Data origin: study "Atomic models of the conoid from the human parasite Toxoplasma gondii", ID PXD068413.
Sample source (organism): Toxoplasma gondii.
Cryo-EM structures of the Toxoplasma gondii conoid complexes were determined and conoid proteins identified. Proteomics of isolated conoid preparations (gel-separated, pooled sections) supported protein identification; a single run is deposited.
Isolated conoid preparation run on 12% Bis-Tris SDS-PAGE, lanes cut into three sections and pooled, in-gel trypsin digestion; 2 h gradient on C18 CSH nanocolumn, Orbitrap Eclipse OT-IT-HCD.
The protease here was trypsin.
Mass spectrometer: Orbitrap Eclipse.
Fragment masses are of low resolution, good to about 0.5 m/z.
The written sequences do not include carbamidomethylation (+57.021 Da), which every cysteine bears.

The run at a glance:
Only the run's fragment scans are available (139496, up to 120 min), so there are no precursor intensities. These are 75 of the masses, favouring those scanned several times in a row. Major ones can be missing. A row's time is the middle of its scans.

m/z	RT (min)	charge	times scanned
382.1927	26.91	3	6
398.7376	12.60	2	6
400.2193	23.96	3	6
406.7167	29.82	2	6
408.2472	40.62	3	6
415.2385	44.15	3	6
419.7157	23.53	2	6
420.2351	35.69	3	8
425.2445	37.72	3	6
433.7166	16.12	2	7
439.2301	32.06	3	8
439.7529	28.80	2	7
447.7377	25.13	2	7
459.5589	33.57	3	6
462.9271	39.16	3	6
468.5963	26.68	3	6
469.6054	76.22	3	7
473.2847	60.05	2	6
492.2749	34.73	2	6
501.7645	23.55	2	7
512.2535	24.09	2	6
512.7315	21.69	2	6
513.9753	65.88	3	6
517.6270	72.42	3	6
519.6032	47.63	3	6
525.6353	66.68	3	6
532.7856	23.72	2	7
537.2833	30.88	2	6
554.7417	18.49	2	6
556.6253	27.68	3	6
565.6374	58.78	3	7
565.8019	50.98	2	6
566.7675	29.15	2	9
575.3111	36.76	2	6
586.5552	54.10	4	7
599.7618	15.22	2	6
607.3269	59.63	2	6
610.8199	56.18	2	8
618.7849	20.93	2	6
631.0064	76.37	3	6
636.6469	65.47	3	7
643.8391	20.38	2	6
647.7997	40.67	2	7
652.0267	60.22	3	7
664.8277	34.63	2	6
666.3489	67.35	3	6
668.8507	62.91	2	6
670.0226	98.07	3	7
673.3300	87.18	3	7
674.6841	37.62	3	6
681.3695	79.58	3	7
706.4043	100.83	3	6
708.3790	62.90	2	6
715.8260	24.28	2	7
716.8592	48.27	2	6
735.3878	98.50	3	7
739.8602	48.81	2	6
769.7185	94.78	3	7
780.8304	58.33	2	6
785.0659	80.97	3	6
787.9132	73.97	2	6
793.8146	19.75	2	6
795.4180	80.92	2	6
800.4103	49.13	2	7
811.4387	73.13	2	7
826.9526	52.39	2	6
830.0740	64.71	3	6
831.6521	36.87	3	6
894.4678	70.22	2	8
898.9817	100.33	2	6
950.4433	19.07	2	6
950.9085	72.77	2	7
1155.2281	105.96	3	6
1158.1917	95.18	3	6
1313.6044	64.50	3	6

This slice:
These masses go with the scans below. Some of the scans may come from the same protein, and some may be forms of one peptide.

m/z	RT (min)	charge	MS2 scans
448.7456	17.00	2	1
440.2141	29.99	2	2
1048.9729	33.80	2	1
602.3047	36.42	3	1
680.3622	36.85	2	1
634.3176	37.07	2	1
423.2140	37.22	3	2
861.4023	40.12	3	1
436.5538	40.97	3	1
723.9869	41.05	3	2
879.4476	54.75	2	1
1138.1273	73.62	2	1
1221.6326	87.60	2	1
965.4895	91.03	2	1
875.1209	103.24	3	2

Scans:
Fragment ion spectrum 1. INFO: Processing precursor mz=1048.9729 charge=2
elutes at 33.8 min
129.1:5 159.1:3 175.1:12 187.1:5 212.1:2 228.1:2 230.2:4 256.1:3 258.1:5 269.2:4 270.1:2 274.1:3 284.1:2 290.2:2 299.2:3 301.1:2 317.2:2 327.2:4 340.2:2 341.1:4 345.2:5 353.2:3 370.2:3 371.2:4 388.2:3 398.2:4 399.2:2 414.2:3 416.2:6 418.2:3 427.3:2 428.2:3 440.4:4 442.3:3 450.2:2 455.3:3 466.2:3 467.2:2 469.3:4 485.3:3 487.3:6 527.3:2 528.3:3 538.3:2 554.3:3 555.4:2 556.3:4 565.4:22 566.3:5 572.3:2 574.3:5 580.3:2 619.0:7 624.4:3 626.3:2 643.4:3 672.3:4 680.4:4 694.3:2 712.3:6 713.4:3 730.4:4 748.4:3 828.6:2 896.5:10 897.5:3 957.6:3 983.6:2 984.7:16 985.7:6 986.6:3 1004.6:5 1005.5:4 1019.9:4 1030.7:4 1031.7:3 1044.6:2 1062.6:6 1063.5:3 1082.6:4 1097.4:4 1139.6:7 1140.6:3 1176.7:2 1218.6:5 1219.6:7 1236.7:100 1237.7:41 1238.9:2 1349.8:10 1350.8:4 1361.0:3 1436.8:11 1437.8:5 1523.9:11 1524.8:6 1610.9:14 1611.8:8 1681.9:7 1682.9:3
Best hit: AGESAASSSLPGGESEDFKDR
Certainty: 99%
Protein: Microtubule-binding protein (TGME49_249990, A0A125YQ73)
Explained peaks: 175.1 y1+; 290.2 y2+; 418.2 y3+; 565.4 y4+; 680.4 y5+; 896.5 y7+; 1082.6 y9+; 1139.6 y10+; 1236.7 y11+; 1349.8 y12+; 1436.8 y13+; 1523.9 y14+; 1610.9 y15+; 1681.9 y16+; 129.1 b2+; 258.1 b3+; 345.2 b4+; 416.2 b5+; 487.3 b6+; 574.3 b7+; 748.4 b9+; 1218.6 y11-H2O+; 1219.6 y11-NH3+; 327.2 b4-H2O+; 398.2 b5-H2O+; 469.3 b6-H2O+; 556.3 b7-H2O+; 643.4 b8-H2O+; 730.4 b9-H2O+; 230.2 a3+; 317.2 a4+; 388.2 a5+; 1044.6 a13+; 566.3 y4+ M+1; 897.5 y7+ M+1; 1140.6 y10+ M+1; 1237.7 y11+ M+1; 1350.8 y12+ M+1; 1437.8 y13+ M+1; 1524.8 y14+ M+1; 1611.8 y15+ M+1; 1682.9 y16+ M+1

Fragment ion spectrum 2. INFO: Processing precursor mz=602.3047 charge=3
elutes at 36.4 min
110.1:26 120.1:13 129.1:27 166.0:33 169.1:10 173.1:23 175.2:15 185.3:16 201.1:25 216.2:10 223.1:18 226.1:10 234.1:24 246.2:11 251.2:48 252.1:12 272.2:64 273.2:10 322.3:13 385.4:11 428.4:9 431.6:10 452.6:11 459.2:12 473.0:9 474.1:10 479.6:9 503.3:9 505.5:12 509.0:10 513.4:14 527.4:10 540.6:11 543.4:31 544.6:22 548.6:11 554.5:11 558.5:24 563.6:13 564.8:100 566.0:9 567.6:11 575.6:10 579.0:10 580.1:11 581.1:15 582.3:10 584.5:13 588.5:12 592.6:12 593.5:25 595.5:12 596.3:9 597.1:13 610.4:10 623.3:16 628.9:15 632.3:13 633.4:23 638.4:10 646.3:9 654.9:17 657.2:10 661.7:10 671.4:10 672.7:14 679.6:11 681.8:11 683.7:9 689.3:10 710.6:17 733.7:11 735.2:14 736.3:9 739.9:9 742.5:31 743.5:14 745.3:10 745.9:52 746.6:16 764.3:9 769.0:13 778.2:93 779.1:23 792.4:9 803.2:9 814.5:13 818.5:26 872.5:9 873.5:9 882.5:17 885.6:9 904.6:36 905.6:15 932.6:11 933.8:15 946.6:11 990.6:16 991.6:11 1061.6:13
Best hit: IHAGSLTDKFM[+15.9949]ENVAR
Certainty: 99%
Protein: Microtubule-binding protein (TGME49_249990, A0A125YQ73)
Explained peaks: 175.2 y1+; 246.2 y2+; 459.2 y4+; 588.5 y5+; 735.2 y6+; 882.5 y7+; 563.6 y9++; 742.5 y13++; 778.2 y14++; 564.8 y15+++; 251.2 b2+; 322.3 b3+; 223.1 a2+; 110.1 imm. H; 120.1 imm. F

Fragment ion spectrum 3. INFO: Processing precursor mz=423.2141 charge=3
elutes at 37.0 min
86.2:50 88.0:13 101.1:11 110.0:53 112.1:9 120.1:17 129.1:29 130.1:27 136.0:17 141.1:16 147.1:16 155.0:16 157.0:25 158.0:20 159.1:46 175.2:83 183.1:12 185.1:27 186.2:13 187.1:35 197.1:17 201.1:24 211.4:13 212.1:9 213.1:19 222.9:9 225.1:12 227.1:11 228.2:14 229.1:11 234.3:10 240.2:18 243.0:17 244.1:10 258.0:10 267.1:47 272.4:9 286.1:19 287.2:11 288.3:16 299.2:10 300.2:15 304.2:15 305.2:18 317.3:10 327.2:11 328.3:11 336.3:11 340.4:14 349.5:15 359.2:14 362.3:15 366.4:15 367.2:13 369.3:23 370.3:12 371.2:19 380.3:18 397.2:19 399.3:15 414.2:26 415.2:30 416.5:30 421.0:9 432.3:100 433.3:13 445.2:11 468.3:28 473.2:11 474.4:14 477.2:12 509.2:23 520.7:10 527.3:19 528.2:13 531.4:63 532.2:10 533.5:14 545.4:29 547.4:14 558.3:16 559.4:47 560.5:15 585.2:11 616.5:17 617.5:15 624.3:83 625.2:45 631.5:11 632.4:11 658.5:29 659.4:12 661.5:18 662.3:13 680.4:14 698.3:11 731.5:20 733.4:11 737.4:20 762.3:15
Best hit: HELEDLVQER
Certainty: 99%
Protein: Microtubule-binding protein (TGME49_249990, A0A125YQ73)
Explained peaks: 175.2 y1+; 304.2 y2+; 432.3 y3+; 531.4 y4+; 267.1 b2+; 509.2 b4+; 624.3 b5+; 737.4 b6+; 369.3 b6++; 547.4 b9++; 380.3 b3+ or y6++; 86.2 imm. L/I; 110.0 imm. H; 433.3 y3+ M+1; 532.2 y4+ M+1; 625.2 b5+ M+1

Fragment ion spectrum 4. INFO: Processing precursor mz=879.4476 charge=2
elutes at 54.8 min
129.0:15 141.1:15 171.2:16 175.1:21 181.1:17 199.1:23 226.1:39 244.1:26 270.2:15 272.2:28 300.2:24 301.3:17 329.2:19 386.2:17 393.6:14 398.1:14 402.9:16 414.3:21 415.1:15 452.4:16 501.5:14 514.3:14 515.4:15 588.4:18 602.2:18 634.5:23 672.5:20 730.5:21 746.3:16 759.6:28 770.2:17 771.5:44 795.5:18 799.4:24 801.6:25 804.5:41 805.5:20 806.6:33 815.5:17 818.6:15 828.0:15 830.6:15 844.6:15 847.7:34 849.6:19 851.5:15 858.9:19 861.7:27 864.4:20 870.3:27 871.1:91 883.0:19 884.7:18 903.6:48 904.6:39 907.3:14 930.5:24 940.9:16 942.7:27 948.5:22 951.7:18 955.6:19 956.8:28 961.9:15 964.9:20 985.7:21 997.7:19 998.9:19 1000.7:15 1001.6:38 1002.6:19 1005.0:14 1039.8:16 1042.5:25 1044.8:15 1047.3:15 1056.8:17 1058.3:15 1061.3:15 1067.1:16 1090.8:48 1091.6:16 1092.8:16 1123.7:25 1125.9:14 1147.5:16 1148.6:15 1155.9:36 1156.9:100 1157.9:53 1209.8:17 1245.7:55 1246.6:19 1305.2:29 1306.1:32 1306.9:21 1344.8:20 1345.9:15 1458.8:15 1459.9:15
Best hit: LWNVDEAEAAEIKNR
Certainty: 98%
Protein: Microtubule-binding protein (TGME49_249990, A0A125YQ73)
Explained peaks: 175.1 y1+; 730.5 y6+; 801.6 y7+; 930.5 y8+; 1001.6 y9+; 501.5 y9++; 1245.7 y11+; 1344.8 y12+; 1458.8 y13+; 300.2 b2+; 414.3 b3+; 386.2 a3+; 272.2 a2+ or y2-NH3+; 1002.6 y9+ M+1; 1246.6 y11+ M+1; 1345.9 y12+ M+1; 1459.9 y13+ M+1

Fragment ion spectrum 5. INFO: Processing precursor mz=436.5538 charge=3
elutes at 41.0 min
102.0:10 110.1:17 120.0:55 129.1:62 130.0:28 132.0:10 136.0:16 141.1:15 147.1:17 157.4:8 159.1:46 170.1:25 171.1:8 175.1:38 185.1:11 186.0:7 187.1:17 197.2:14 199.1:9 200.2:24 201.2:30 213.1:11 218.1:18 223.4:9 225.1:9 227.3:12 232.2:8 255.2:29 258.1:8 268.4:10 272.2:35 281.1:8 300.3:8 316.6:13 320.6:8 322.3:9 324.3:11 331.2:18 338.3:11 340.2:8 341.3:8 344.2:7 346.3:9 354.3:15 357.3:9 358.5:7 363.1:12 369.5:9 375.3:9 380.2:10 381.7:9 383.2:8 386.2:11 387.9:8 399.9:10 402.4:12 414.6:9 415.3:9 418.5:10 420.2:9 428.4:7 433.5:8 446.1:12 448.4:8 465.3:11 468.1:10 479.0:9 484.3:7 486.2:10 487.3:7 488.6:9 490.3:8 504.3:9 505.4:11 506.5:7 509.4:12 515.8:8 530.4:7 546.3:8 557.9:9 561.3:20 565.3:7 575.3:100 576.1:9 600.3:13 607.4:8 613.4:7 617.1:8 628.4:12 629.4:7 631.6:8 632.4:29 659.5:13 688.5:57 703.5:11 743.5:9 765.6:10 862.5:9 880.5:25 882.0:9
Best hit: ADLKN[+0.9840]GFDDLAK
Certainty: 98%
Protein: Microtubule-binding protein (TGME49_249990, A0A125YQ73)
Explained peaks: 147.1 y1+; 218.1 y2+; 331.2 y3+; 561.3 y5+; 383.2 y7++; 880.5 y8+; 187.1 b2+; 300.3 b3+; 600.3 b6+; 862.5 b8+; 129.1 y1-H2O+; 200.2 y2-H2O+; 159.1 a2+; 272.2 a3+; 120.0 imm. F

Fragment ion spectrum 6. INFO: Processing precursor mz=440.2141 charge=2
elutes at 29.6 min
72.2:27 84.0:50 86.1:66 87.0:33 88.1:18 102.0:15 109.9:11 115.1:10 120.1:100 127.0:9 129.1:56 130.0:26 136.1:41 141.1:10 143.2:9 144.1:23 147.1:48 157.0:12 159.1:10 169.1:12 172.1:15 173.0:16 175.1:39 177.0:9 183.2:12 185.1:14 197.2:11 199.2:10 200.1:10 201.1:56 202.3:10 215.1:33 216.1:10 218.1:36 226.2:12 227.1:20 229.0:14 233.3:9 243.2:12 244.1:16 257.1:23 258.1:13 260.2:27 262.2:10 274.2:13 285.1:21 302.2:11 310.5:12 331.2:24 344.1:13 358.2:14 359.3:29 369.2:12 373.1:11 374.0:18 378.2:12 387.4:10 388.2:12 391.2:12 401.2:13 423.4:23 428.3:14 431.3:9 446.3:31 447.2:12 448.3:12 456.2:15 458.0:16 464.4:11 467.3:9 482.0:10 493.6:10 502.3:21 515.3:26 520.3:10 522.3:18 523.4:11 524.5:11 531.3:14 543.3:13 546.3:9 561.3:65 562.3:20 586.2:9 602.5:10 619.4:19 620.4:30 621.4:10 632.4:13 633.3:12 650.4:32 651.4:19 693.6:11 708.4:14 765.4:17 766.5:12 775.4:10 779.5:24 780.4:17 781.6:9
Relative to scan 5, the neutral mass is about 428.23 Da lighter. The peaks in common include scan 5's y1+, y2+, y3+ and y5+. Shifted by that mass: scan 5's b6+ to 172.1 (b2+ here).
Best hit: NGFDDLAK
Certainty: 99%
Protein: Microtubule-binding protein (TGME49_249990, A0A125YQ73)
Explained peaks: 147.1 y1+; 218.1 y2+; 331.2 y3+; 446.3 y4+; 561.3 y5+; 708.4 y6+; 765.4 y7+; 172.1 b2+; 129.1 y1-H2O+; 200.1 y2-H2O+; 201.1 y2-NH3+; 428.3 y4-H2O+; 302.2 b3-NH3+; 144.1 a2+; 431.3 p-H2O++; 86.1 imm. L/I; 120.1 imm. F; 447.2 y4+ M+1; 562.3 y5+ M+1

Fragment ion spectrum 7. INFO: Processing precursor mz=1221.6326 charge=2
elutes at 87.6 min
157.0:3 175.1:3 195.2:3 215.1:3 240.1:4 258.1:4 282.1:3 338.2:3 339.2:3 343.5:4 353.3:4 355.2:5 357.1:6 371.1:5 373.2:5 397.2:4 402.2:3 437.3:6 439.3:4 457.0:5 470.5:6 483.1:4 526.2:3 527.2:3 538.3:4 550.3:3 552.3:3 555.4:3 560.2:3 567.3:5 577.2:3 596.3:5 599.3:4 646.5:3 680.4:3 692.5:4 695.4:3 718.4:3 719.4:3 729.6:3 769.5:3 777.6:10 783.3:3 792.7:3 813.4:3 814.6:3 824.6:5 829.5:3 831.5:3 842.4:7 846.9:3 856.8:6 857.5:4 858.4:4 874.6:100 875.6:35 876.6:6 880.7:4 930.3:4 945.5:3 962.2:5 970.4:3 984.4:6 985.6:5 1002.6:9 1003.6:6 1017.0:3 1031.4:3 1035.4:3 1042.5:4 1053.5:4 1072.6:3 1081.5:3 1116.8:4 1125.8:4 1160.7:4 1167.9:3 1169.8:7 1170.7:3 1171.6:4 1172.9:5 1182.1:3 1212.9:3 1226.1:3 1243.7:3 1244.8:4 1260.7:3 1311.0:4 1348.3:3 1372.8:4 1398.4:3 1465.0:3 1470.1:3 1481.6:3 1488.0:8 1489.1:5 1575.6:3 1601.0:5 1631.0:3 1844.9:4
Best hit: GLSLVEDQLDEQLQPPSGVVYR
Certainty: 99%
Protein: Microtubule-binding protein (TGME49_249990, A0A125YQ73)
Explained peaks: 175.1 y1+; 338.2 y2+; 437.3 y3+; 680.4 y6+; 777.6 y7+; 874.6 y8+; 1002.6 y9+; 1243.7 y11+; 1372.8 y12+; 1488.0 y13+; 1601.0 y14+; 258.1 b3+; 470.5 b5+; 599.3 b6+; 842.4 b8+; 857.5 y8-NH3+; 240.1 b3-H2O+; 353.3 b4-H2O+; 824.6 b8-H2O+; 1053.5 b10-NH3+; 814.6 a8+; 875.6 y8+ M+1; 1003.6 y9+ M+1; 1489.1 y13+ M+1

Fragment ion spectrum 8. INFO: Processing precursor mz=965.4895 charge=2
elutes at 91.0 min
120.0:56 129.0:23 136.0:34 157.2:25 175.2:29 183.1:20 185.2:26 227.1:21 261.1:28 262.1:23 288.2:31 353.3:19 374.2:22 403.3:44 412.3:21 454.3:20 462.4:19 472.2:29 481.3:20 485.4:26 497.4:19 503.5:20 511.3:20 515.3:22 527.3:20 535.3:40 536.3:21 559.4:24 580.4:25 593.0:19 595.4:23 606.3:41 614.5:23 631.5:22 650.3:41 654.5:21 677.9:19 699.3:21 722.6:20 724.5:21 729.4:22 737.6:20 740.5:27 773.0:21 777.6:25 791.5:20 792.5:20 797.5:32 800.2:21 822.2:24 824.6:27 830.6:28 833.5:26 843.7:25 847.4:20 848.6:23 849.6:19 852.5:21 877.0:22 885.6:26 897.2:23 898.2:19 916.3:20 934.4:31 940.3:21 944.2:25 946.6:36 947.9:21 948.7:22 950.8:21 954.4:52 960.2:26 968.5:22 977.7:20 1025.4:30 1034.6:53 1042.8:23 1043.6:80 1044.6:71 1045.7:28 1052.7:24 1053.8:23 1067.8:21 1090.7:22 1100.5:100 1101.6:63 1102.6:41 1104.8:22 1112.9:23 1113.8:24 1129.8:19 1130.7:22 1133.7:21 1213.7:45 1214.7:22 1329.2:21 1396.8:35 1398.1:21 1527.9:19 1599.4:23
Best hit: ALFASLNLGPPGWAGSEDK
Certainty: 99%
Protein: Microtubule-binding protein (TGME49_249990, A0A125YQ73)
Explained peaks: 535.3 y5+; 606.3 y6+; 946.6 y9+; 1043.6 y10+; 1100.5 y11+; 1213.7 y12+; 1527.9 y15+; 185.2 b2+; 403.3 b4+; 830.6 b8+; 374.2 y3-NH3+; 157.2 a2+; 462.4 a5+; 120.0 imm. F; 1101.6 y11+ M+1; 1214.7 y12+ M+1

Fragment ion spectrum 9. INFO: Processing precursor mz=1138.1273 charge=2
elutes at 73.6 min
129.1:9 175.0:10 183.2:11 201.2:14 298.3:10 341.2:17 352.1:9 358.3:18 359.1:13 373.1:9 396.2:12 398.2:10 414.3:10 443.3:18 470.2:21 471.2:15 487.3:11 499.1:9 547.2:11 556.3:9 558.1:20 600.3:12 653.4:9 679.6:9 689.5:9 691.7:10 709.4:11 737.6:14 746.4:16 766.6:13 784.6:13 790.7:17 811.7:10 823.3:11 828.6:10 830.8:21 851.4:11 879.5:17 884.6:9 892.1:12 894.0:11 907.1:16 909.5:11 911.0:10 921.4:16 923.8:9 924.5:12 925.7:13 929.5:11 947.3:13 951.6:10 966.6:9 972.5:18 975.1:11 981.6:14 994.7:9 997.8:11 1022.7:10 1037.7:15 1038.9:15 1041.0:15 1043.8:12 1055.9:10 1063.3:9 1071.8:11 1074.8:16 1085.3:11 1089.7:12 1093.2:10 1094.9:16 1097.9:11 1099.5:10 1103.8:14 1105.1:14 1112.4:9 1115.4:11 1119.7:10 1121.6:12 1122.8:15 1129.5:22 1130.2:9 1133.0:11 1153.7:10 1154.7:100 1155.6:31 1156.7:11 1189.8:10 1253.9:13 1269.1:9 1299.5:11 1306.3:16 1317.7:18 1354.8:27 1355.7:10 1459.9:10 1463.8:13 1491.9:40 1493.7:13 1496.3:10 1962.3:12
Best hit: TVIPIFIHTVPQPSTSSPPTR
Certainty: 99%
Protein: Microtubule-binding protein (TGME49_249990, A0A125YQ73)
Explained peaks: 175.0 y1+; 373.1 y3+; 470.2 y4+; 929.5 y9+; 1154.7 y11+; 1253.9 y12+; 1354.8 y13+; 1491.9 y14+; 746.4 y14++; 1962.3 y18+; 981.6 y18++; 201.2 b2+; 784.6 b7+; 1022.7 b9+; 1121.6 b10+; 183.2 b2-H2O+; 653.4 b6-H2O+; 766.6 b7-H2O+; 1103.8 b10-H2O+; 994.7 a9+; 1129.5 p-H2O++; 1155.6 y11+ M+1; 1355.7 y13+ M+1

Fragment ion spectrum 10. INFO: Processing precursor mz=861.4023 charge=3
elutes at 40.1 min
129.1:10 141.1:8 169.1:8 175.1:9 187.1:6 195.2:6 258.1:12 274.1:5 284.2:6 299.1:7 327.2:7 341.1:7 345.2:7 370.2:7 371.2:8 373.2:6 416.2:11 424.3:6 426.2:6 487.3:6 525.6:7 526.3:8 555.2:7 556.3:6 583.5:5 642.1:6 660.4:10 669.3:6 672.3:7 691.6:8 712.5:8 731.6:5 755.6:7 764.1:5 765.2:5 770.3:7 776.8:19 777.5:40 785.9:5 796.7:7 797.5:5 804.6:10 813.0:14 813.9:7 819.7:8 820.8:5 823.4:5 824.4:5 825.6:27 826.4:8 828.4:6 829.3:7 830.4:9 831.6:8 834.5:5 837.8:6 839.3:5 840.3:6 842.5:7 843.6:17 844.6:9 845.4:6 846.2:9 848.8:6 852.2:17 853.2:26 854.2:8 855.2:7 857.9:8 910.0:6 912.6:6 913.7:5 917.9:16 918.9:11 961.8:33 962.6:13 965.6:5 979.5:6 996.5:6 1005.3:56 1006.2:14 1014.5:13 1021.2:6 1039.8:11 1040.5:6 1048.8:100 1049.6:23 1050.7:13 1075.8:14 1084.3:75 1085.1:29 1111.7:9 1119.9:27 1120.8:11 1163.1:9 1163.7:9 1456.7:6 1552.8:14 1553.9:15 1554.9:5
Against scan 1, the neutral mass is about 485.25 Da heavier. Recurring here: that scan's b2+, b3+, b4+, b5+ and y1+.
Best hit: AGESAASSSLPGGESEDFKDRESLR
Certainty: 99%
Protein: Microtubule-binding protein (TGME49_249990, A0A125YQ73)
Explained peaks: 175.1 y1+; 660.4 y5+; 813.0 y14++; 917.9 y16++; 1005.3 y18++; 1048.8 y19++; 1084.3 y20++; 1119.9 y21++; 1163.1 y22++; 129.1 b2+; 258.1 b3+; 345.2 b4+; 416.2 b5+; 327.2 b4-H2O+; 961.8 y17++ or b20++; 1039.8 b21++ or y19-H2O++

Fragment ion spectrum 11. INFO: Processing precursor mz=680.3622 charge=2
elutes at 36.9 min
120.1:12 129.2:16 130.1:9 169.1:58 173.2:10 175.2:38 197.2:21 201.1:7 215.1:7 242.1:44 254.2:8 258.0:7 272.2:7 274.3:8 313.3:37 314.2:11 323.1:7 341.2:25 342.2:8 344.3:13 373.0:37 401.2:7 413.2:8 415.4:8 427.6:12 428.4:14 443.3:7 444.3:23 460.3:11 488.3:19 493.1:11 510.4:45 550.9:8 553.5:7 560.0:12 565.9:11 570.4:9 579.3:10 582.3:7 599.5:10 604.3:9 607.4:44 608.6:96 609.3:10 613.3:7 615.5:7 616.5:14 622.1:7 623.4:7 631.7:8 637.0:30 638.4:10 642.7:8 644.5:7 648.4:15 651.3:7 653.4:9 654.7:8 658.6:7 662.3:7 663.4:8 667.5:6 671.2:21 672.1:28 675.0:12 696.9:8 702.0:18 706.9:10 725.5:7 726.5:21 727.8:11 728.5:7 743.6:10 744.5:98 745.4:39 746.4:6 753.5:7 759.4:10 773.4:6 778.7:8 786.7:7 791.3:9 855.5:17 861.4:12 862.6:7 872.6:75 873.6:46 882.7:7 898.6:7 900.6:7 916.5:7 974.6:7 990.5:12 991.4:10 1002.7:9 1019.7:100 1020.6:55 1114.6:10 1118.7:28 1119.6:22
Best hit: SGPVFQHYAVVR
Certainty: 99%
Protein: Microtubule-binding protein (TGME49_249990, A0A125YQ73)
Explained peaks: 175.2 y1+; 274.3 y2+; 444.3 y4+; 607.4 y5+; 744.5 y6+; 373.0 y6++; 872.6 y7+; 1019.7 y8+; 510.4 y8++; 1118.7 y9+; 560.0 y9++; 608.6 y10++; 637.0 y11++; 242.1 b3+; 341.2 b4+; 488.3 b5+; 616.5 b6+; 753.5 b7+; 916.5 b8+; 855.5 y7-NH3+; 898.6 b8-H2O+; 313.3 a4+; 460.3 a5+; 725.5 a7+; 120.1 imm. F; 745.4 y6+ M+1; 873.6 y7+ M+1; 1020.6 y8+ M+1; 1119.6 y9+ M+1

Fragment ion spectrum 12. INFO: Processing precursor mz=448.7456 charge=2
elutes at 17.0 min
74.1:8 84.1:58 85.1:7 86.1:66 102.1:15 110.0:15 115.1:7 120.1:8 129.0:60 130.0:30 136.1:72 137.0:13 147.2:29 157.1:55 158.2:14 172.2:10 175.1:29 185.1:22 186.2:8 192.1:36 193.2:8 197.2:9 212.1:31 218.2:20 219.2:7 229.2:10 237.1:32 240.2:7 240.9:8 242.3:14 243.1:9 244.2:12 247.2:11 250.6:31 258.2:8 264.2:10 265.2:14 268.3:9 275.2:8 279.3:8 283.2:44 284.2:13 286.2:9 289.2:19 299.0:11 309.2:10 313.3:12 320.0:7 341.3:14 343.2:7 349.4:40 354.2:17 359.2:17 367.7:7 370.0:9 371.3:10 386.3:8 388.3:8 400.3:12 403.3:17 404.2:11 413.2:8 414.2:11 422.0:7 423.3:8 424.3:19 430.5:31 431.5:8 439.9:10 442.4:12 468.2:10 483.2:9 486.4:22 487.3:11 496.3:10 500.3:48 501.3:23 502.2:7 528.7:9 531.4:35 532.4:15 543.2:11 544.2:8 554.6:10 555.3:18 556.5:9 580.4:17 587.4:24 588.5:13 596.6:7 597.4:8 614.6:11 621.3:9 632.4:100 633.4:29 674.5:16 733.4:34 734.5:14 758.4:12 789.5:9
Best hit: YTTTAIAR
Certainty: 99%
Protein: Microtubule-binding protein (TGME49_249990, A0A125YQ73)
Explained peaks: 175.1 y1+; 359.2 y3+; 430.5 y4+; 531.4 y5+; 632.4 y6+; 733.4 y7+; 265.2 b2+; 157.1 y1-H2O+; 229.2 y2-NH3+; 341.3 y3-H2O+; 413.2 y4-NH3+; 247.2 b2-H2O+; 237.1 a2+; 439.9 p-H2O++; 86.1 imm. L/I; 431.5 y4+ M+1; 532.4 y5+ M+1; 633.4 y6+ M+1; 734.5 y7+ M+1

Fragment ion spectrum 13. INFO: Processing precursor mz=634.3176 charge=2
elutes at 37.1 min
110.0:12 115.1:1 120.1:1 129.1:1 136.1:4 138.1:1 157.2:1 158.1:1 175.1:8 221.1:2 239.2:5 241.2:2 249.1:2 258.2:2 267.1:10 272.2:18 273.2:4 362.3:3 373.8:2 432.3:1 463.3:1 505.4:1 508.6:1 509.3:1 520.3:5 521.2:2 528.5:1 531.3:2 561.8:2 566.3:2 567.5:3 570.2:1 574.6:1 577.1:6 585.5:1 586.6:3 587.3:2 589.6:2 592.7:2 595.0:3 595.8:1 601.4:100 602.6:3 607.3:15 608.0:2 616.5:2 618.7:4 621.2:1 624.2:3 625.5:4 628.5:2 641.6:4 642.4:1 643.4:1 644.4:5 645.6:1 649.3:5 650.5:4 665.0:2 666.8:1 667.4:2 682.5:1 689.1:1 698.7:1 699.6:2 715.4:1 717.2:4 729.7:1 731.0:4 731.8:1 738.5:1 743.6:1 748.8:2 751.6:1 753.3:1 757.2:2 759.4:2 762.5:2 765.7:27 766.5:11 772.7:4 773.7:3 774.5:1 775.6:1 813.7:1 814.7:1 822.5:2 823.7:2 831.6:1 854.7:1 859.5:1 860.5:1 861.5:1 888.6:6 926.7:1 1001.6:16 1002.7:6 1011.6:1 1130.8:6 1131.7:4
Same neutral mass as scan 3, at another charge and at about the same time. Shared peaks include that scan's b2+, b5+ and y1+.
Best hit: HELEDLVQER
Certainty: 99%
Protein: Microtubule-binding protein (TGME49_249990, A0A125YQ73)
Explained peaks: 175.1 y1+; 644.4 y5+; 888.6 y7+; 1001.6 y8+; 1130.8 y9+; 267.1 b2+; 624.2 b5+; 249.1 b2-H2O+; 362.3 b3-H2O+; 607.3 b5-NH3+; 239.2 a2+; 625.5 p-H2O++; 645.6 y5+ M+1; 1002.7 y8+ M+1; 1131.7 y9+ M+1

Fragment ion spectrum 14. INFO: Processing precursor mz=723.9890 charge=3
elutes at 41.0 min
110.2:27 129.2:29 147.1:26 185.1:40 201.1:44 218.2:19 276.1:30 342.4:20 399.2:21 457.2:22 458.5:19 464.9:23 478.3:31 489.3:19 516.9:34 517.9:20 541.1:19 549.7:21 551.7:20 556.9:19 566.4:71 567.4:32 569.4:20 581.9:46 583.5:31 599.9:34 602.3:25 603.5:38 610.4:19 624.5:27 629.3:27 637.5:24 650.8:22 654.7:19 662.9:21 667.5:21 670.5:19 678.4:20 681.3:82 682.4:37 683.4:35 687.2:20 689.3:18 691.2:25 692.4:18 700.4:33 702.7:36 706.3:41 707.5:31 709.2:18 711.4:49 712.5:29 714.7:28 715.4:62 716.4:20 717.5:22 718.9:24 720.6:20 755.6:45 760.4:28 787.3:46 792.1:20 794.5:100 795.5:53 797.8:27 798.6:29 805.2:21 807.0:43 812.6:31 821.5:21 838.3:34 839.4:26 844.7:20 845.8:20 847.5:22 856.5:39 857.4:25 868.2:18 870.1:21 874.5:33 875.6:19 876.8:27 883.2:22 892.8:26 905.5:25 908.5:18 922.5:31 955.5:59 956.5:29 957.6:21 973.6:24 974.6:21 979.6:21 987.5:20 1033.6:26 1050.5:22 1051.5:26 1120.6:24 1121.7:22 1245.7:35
Best hit: NFHTEASSVM[+15.9949]QQIDTCSAK
Certainty: 99%
Protein: Microtubule-binding protein (TGME49_249990, A0A125YQ73)
Explained peaks: 147.1 y1+; 218.2 y2+; 566.4 y5+; 681.3 y6+; 794.5 y7+; 922.5 y8+; 1050.5 y9+; 399.2 b3+; 629.3 b5+; 700.4 b6+; 787.3 b7+; 874.5 b8+; 973.6 b9+; 1120.6 b10+; 129.2 y1-H2O+; 905.5 y8-NH3+; 478.3 b9-H2O++; 110.2 imm. H; 567.4 y5+ M+1; 682.4 y6+ M+1; 795.5 y7+ M+1; 875.6 b8+ M+1

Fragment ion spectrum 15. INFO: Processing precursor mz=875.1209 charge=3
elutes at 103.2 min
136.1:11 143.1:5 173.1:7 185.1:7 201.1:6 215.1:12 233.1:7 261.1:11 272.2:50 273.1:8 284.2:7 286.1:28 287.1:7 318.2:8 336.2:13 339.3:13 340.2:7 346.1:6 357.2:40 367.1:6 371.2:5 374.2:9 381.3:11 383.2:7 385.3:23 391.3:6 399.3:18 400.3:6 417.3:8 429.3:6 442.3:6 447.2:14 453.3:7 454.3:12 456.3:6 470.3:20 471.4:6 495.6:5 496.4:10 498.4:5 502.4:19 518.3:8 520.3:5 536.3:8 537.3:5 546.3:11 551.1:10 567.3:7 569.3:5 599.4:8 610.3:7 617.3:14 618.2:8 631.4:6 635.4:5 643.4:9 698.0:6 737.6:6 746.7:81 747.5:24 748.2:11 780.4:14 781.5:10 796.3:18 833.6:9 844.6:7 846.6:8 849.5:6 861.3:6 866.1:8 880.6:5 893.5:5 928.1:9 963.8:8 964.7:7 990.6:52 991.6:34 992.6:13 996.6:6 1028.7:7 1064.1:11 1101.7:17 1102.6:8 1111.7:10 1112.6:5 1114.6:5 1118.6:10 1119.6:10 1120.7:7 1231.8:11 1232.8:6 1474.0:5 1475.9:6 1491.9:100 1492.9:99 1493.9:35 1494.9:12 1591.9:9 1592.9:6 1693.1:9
Best hit: VDGLLAEAYTVPYLQPLHFDYAK
Certainty: 99%
Protein: Microtubule-binding protein (TGME49_249990, A0A125YQ73)
Explained peaks: 381.3 y3+; 496.4 y4+; 643.4 y5+; 780.4 y6+; 893.5 y7+; 447.2 y7++; 990.6 y8+; 1118.6 y9+; 1231.8 y10+; 698.0 y11++; 1491.9 y12+; 746.7 y12++; 796.3 y13++; 846.6 y14++; 928.1 y15++; 963.8 y16++; 215.1 b2+; 272.2 b3+; 385.3 b4+; 498.4 b5+; 569.3 b6+; 866.1 b16++; 1101.7 y9-NH3+; 357.2 a4+; 136.1 imm. Y; 991.6 y8+ M+1; 1102.6 y9-NH3+ M+1; 1232.8 y10+ M+1; 1492.9 y12+ M+1

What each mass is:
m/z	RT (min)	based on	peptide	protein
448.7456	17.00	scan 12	YTTTAIAR	Microtubule-binding protein (A0A125YQ73)
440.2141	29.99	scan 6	NGFDDLAK	Microtubule-binding protein (A0A125YQ73)
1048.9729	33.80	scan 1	AGESAASSSLPGGESEDFKDR	Microtubule-binding protein (A0A125YQ73)
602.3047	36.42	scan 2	IHAGSLTDKFM[+15.9949]ENVAR	Microtubule-binding protein (A0A125YQ73)
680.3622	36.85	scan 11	SGPVFQHYAVVR	Microtubule-binding protein (A0A125YQ73)
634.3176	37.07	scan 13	HELEDLVQER	Microtubule-binding protein (A0A125YQ73)
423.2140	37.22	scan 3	HELEDLVQER	Microtubule-binding protein (A0A125YQ73)
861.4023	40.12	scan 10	AGESAASSSLPGGESEDFKDRESLR	Microtubule-binding protein (A0A125YQ73)
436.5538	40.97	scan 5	ADLKN[+0.9840]GFDDLAK	Microtubule-binding protein (A0A125YQ73)
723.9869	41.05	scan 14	NFHTEASSVM[+15.9949]QQIDTCSAK	Microtubule-binding protein (A0A125YQ73)
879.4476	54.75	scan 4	LWNVDEAEAAEIKNR	Microtubule-binding protein (A0A125YQ73)
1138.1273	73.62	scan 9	TVIPIFIHTVPQPSTSSPPTR	Microtubule-binding protein (A0A125YQ73)
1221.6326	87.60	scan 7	GLSLVEDQLDEQLQPPSGVVYR	Microtubule-binding protein (A0A125YQ73)
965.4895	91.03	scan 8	ALFASLNLGPPGWAGSEDK	Microtubule-binding protein (A0A125YQ73)
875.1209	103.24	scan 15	VDGLLAEAYTVPYLQPLHFDYAK	Microtubule-binding protein (A0A125YQ73)

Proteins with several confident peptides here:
- Scans 1, 2, 3, 4, 5, 6, 7, 8, 9, 10, 11, 12, 13, 14 and 15: 14 peptides of Microtubule-binding protein (TGME49_249990, A0A125YQ73). These scans cover residues 105-144, 150-165, 212-233, 252-270, 301-310, 404-424, 439-457, 495-529 and 796-815 of its 838 residues.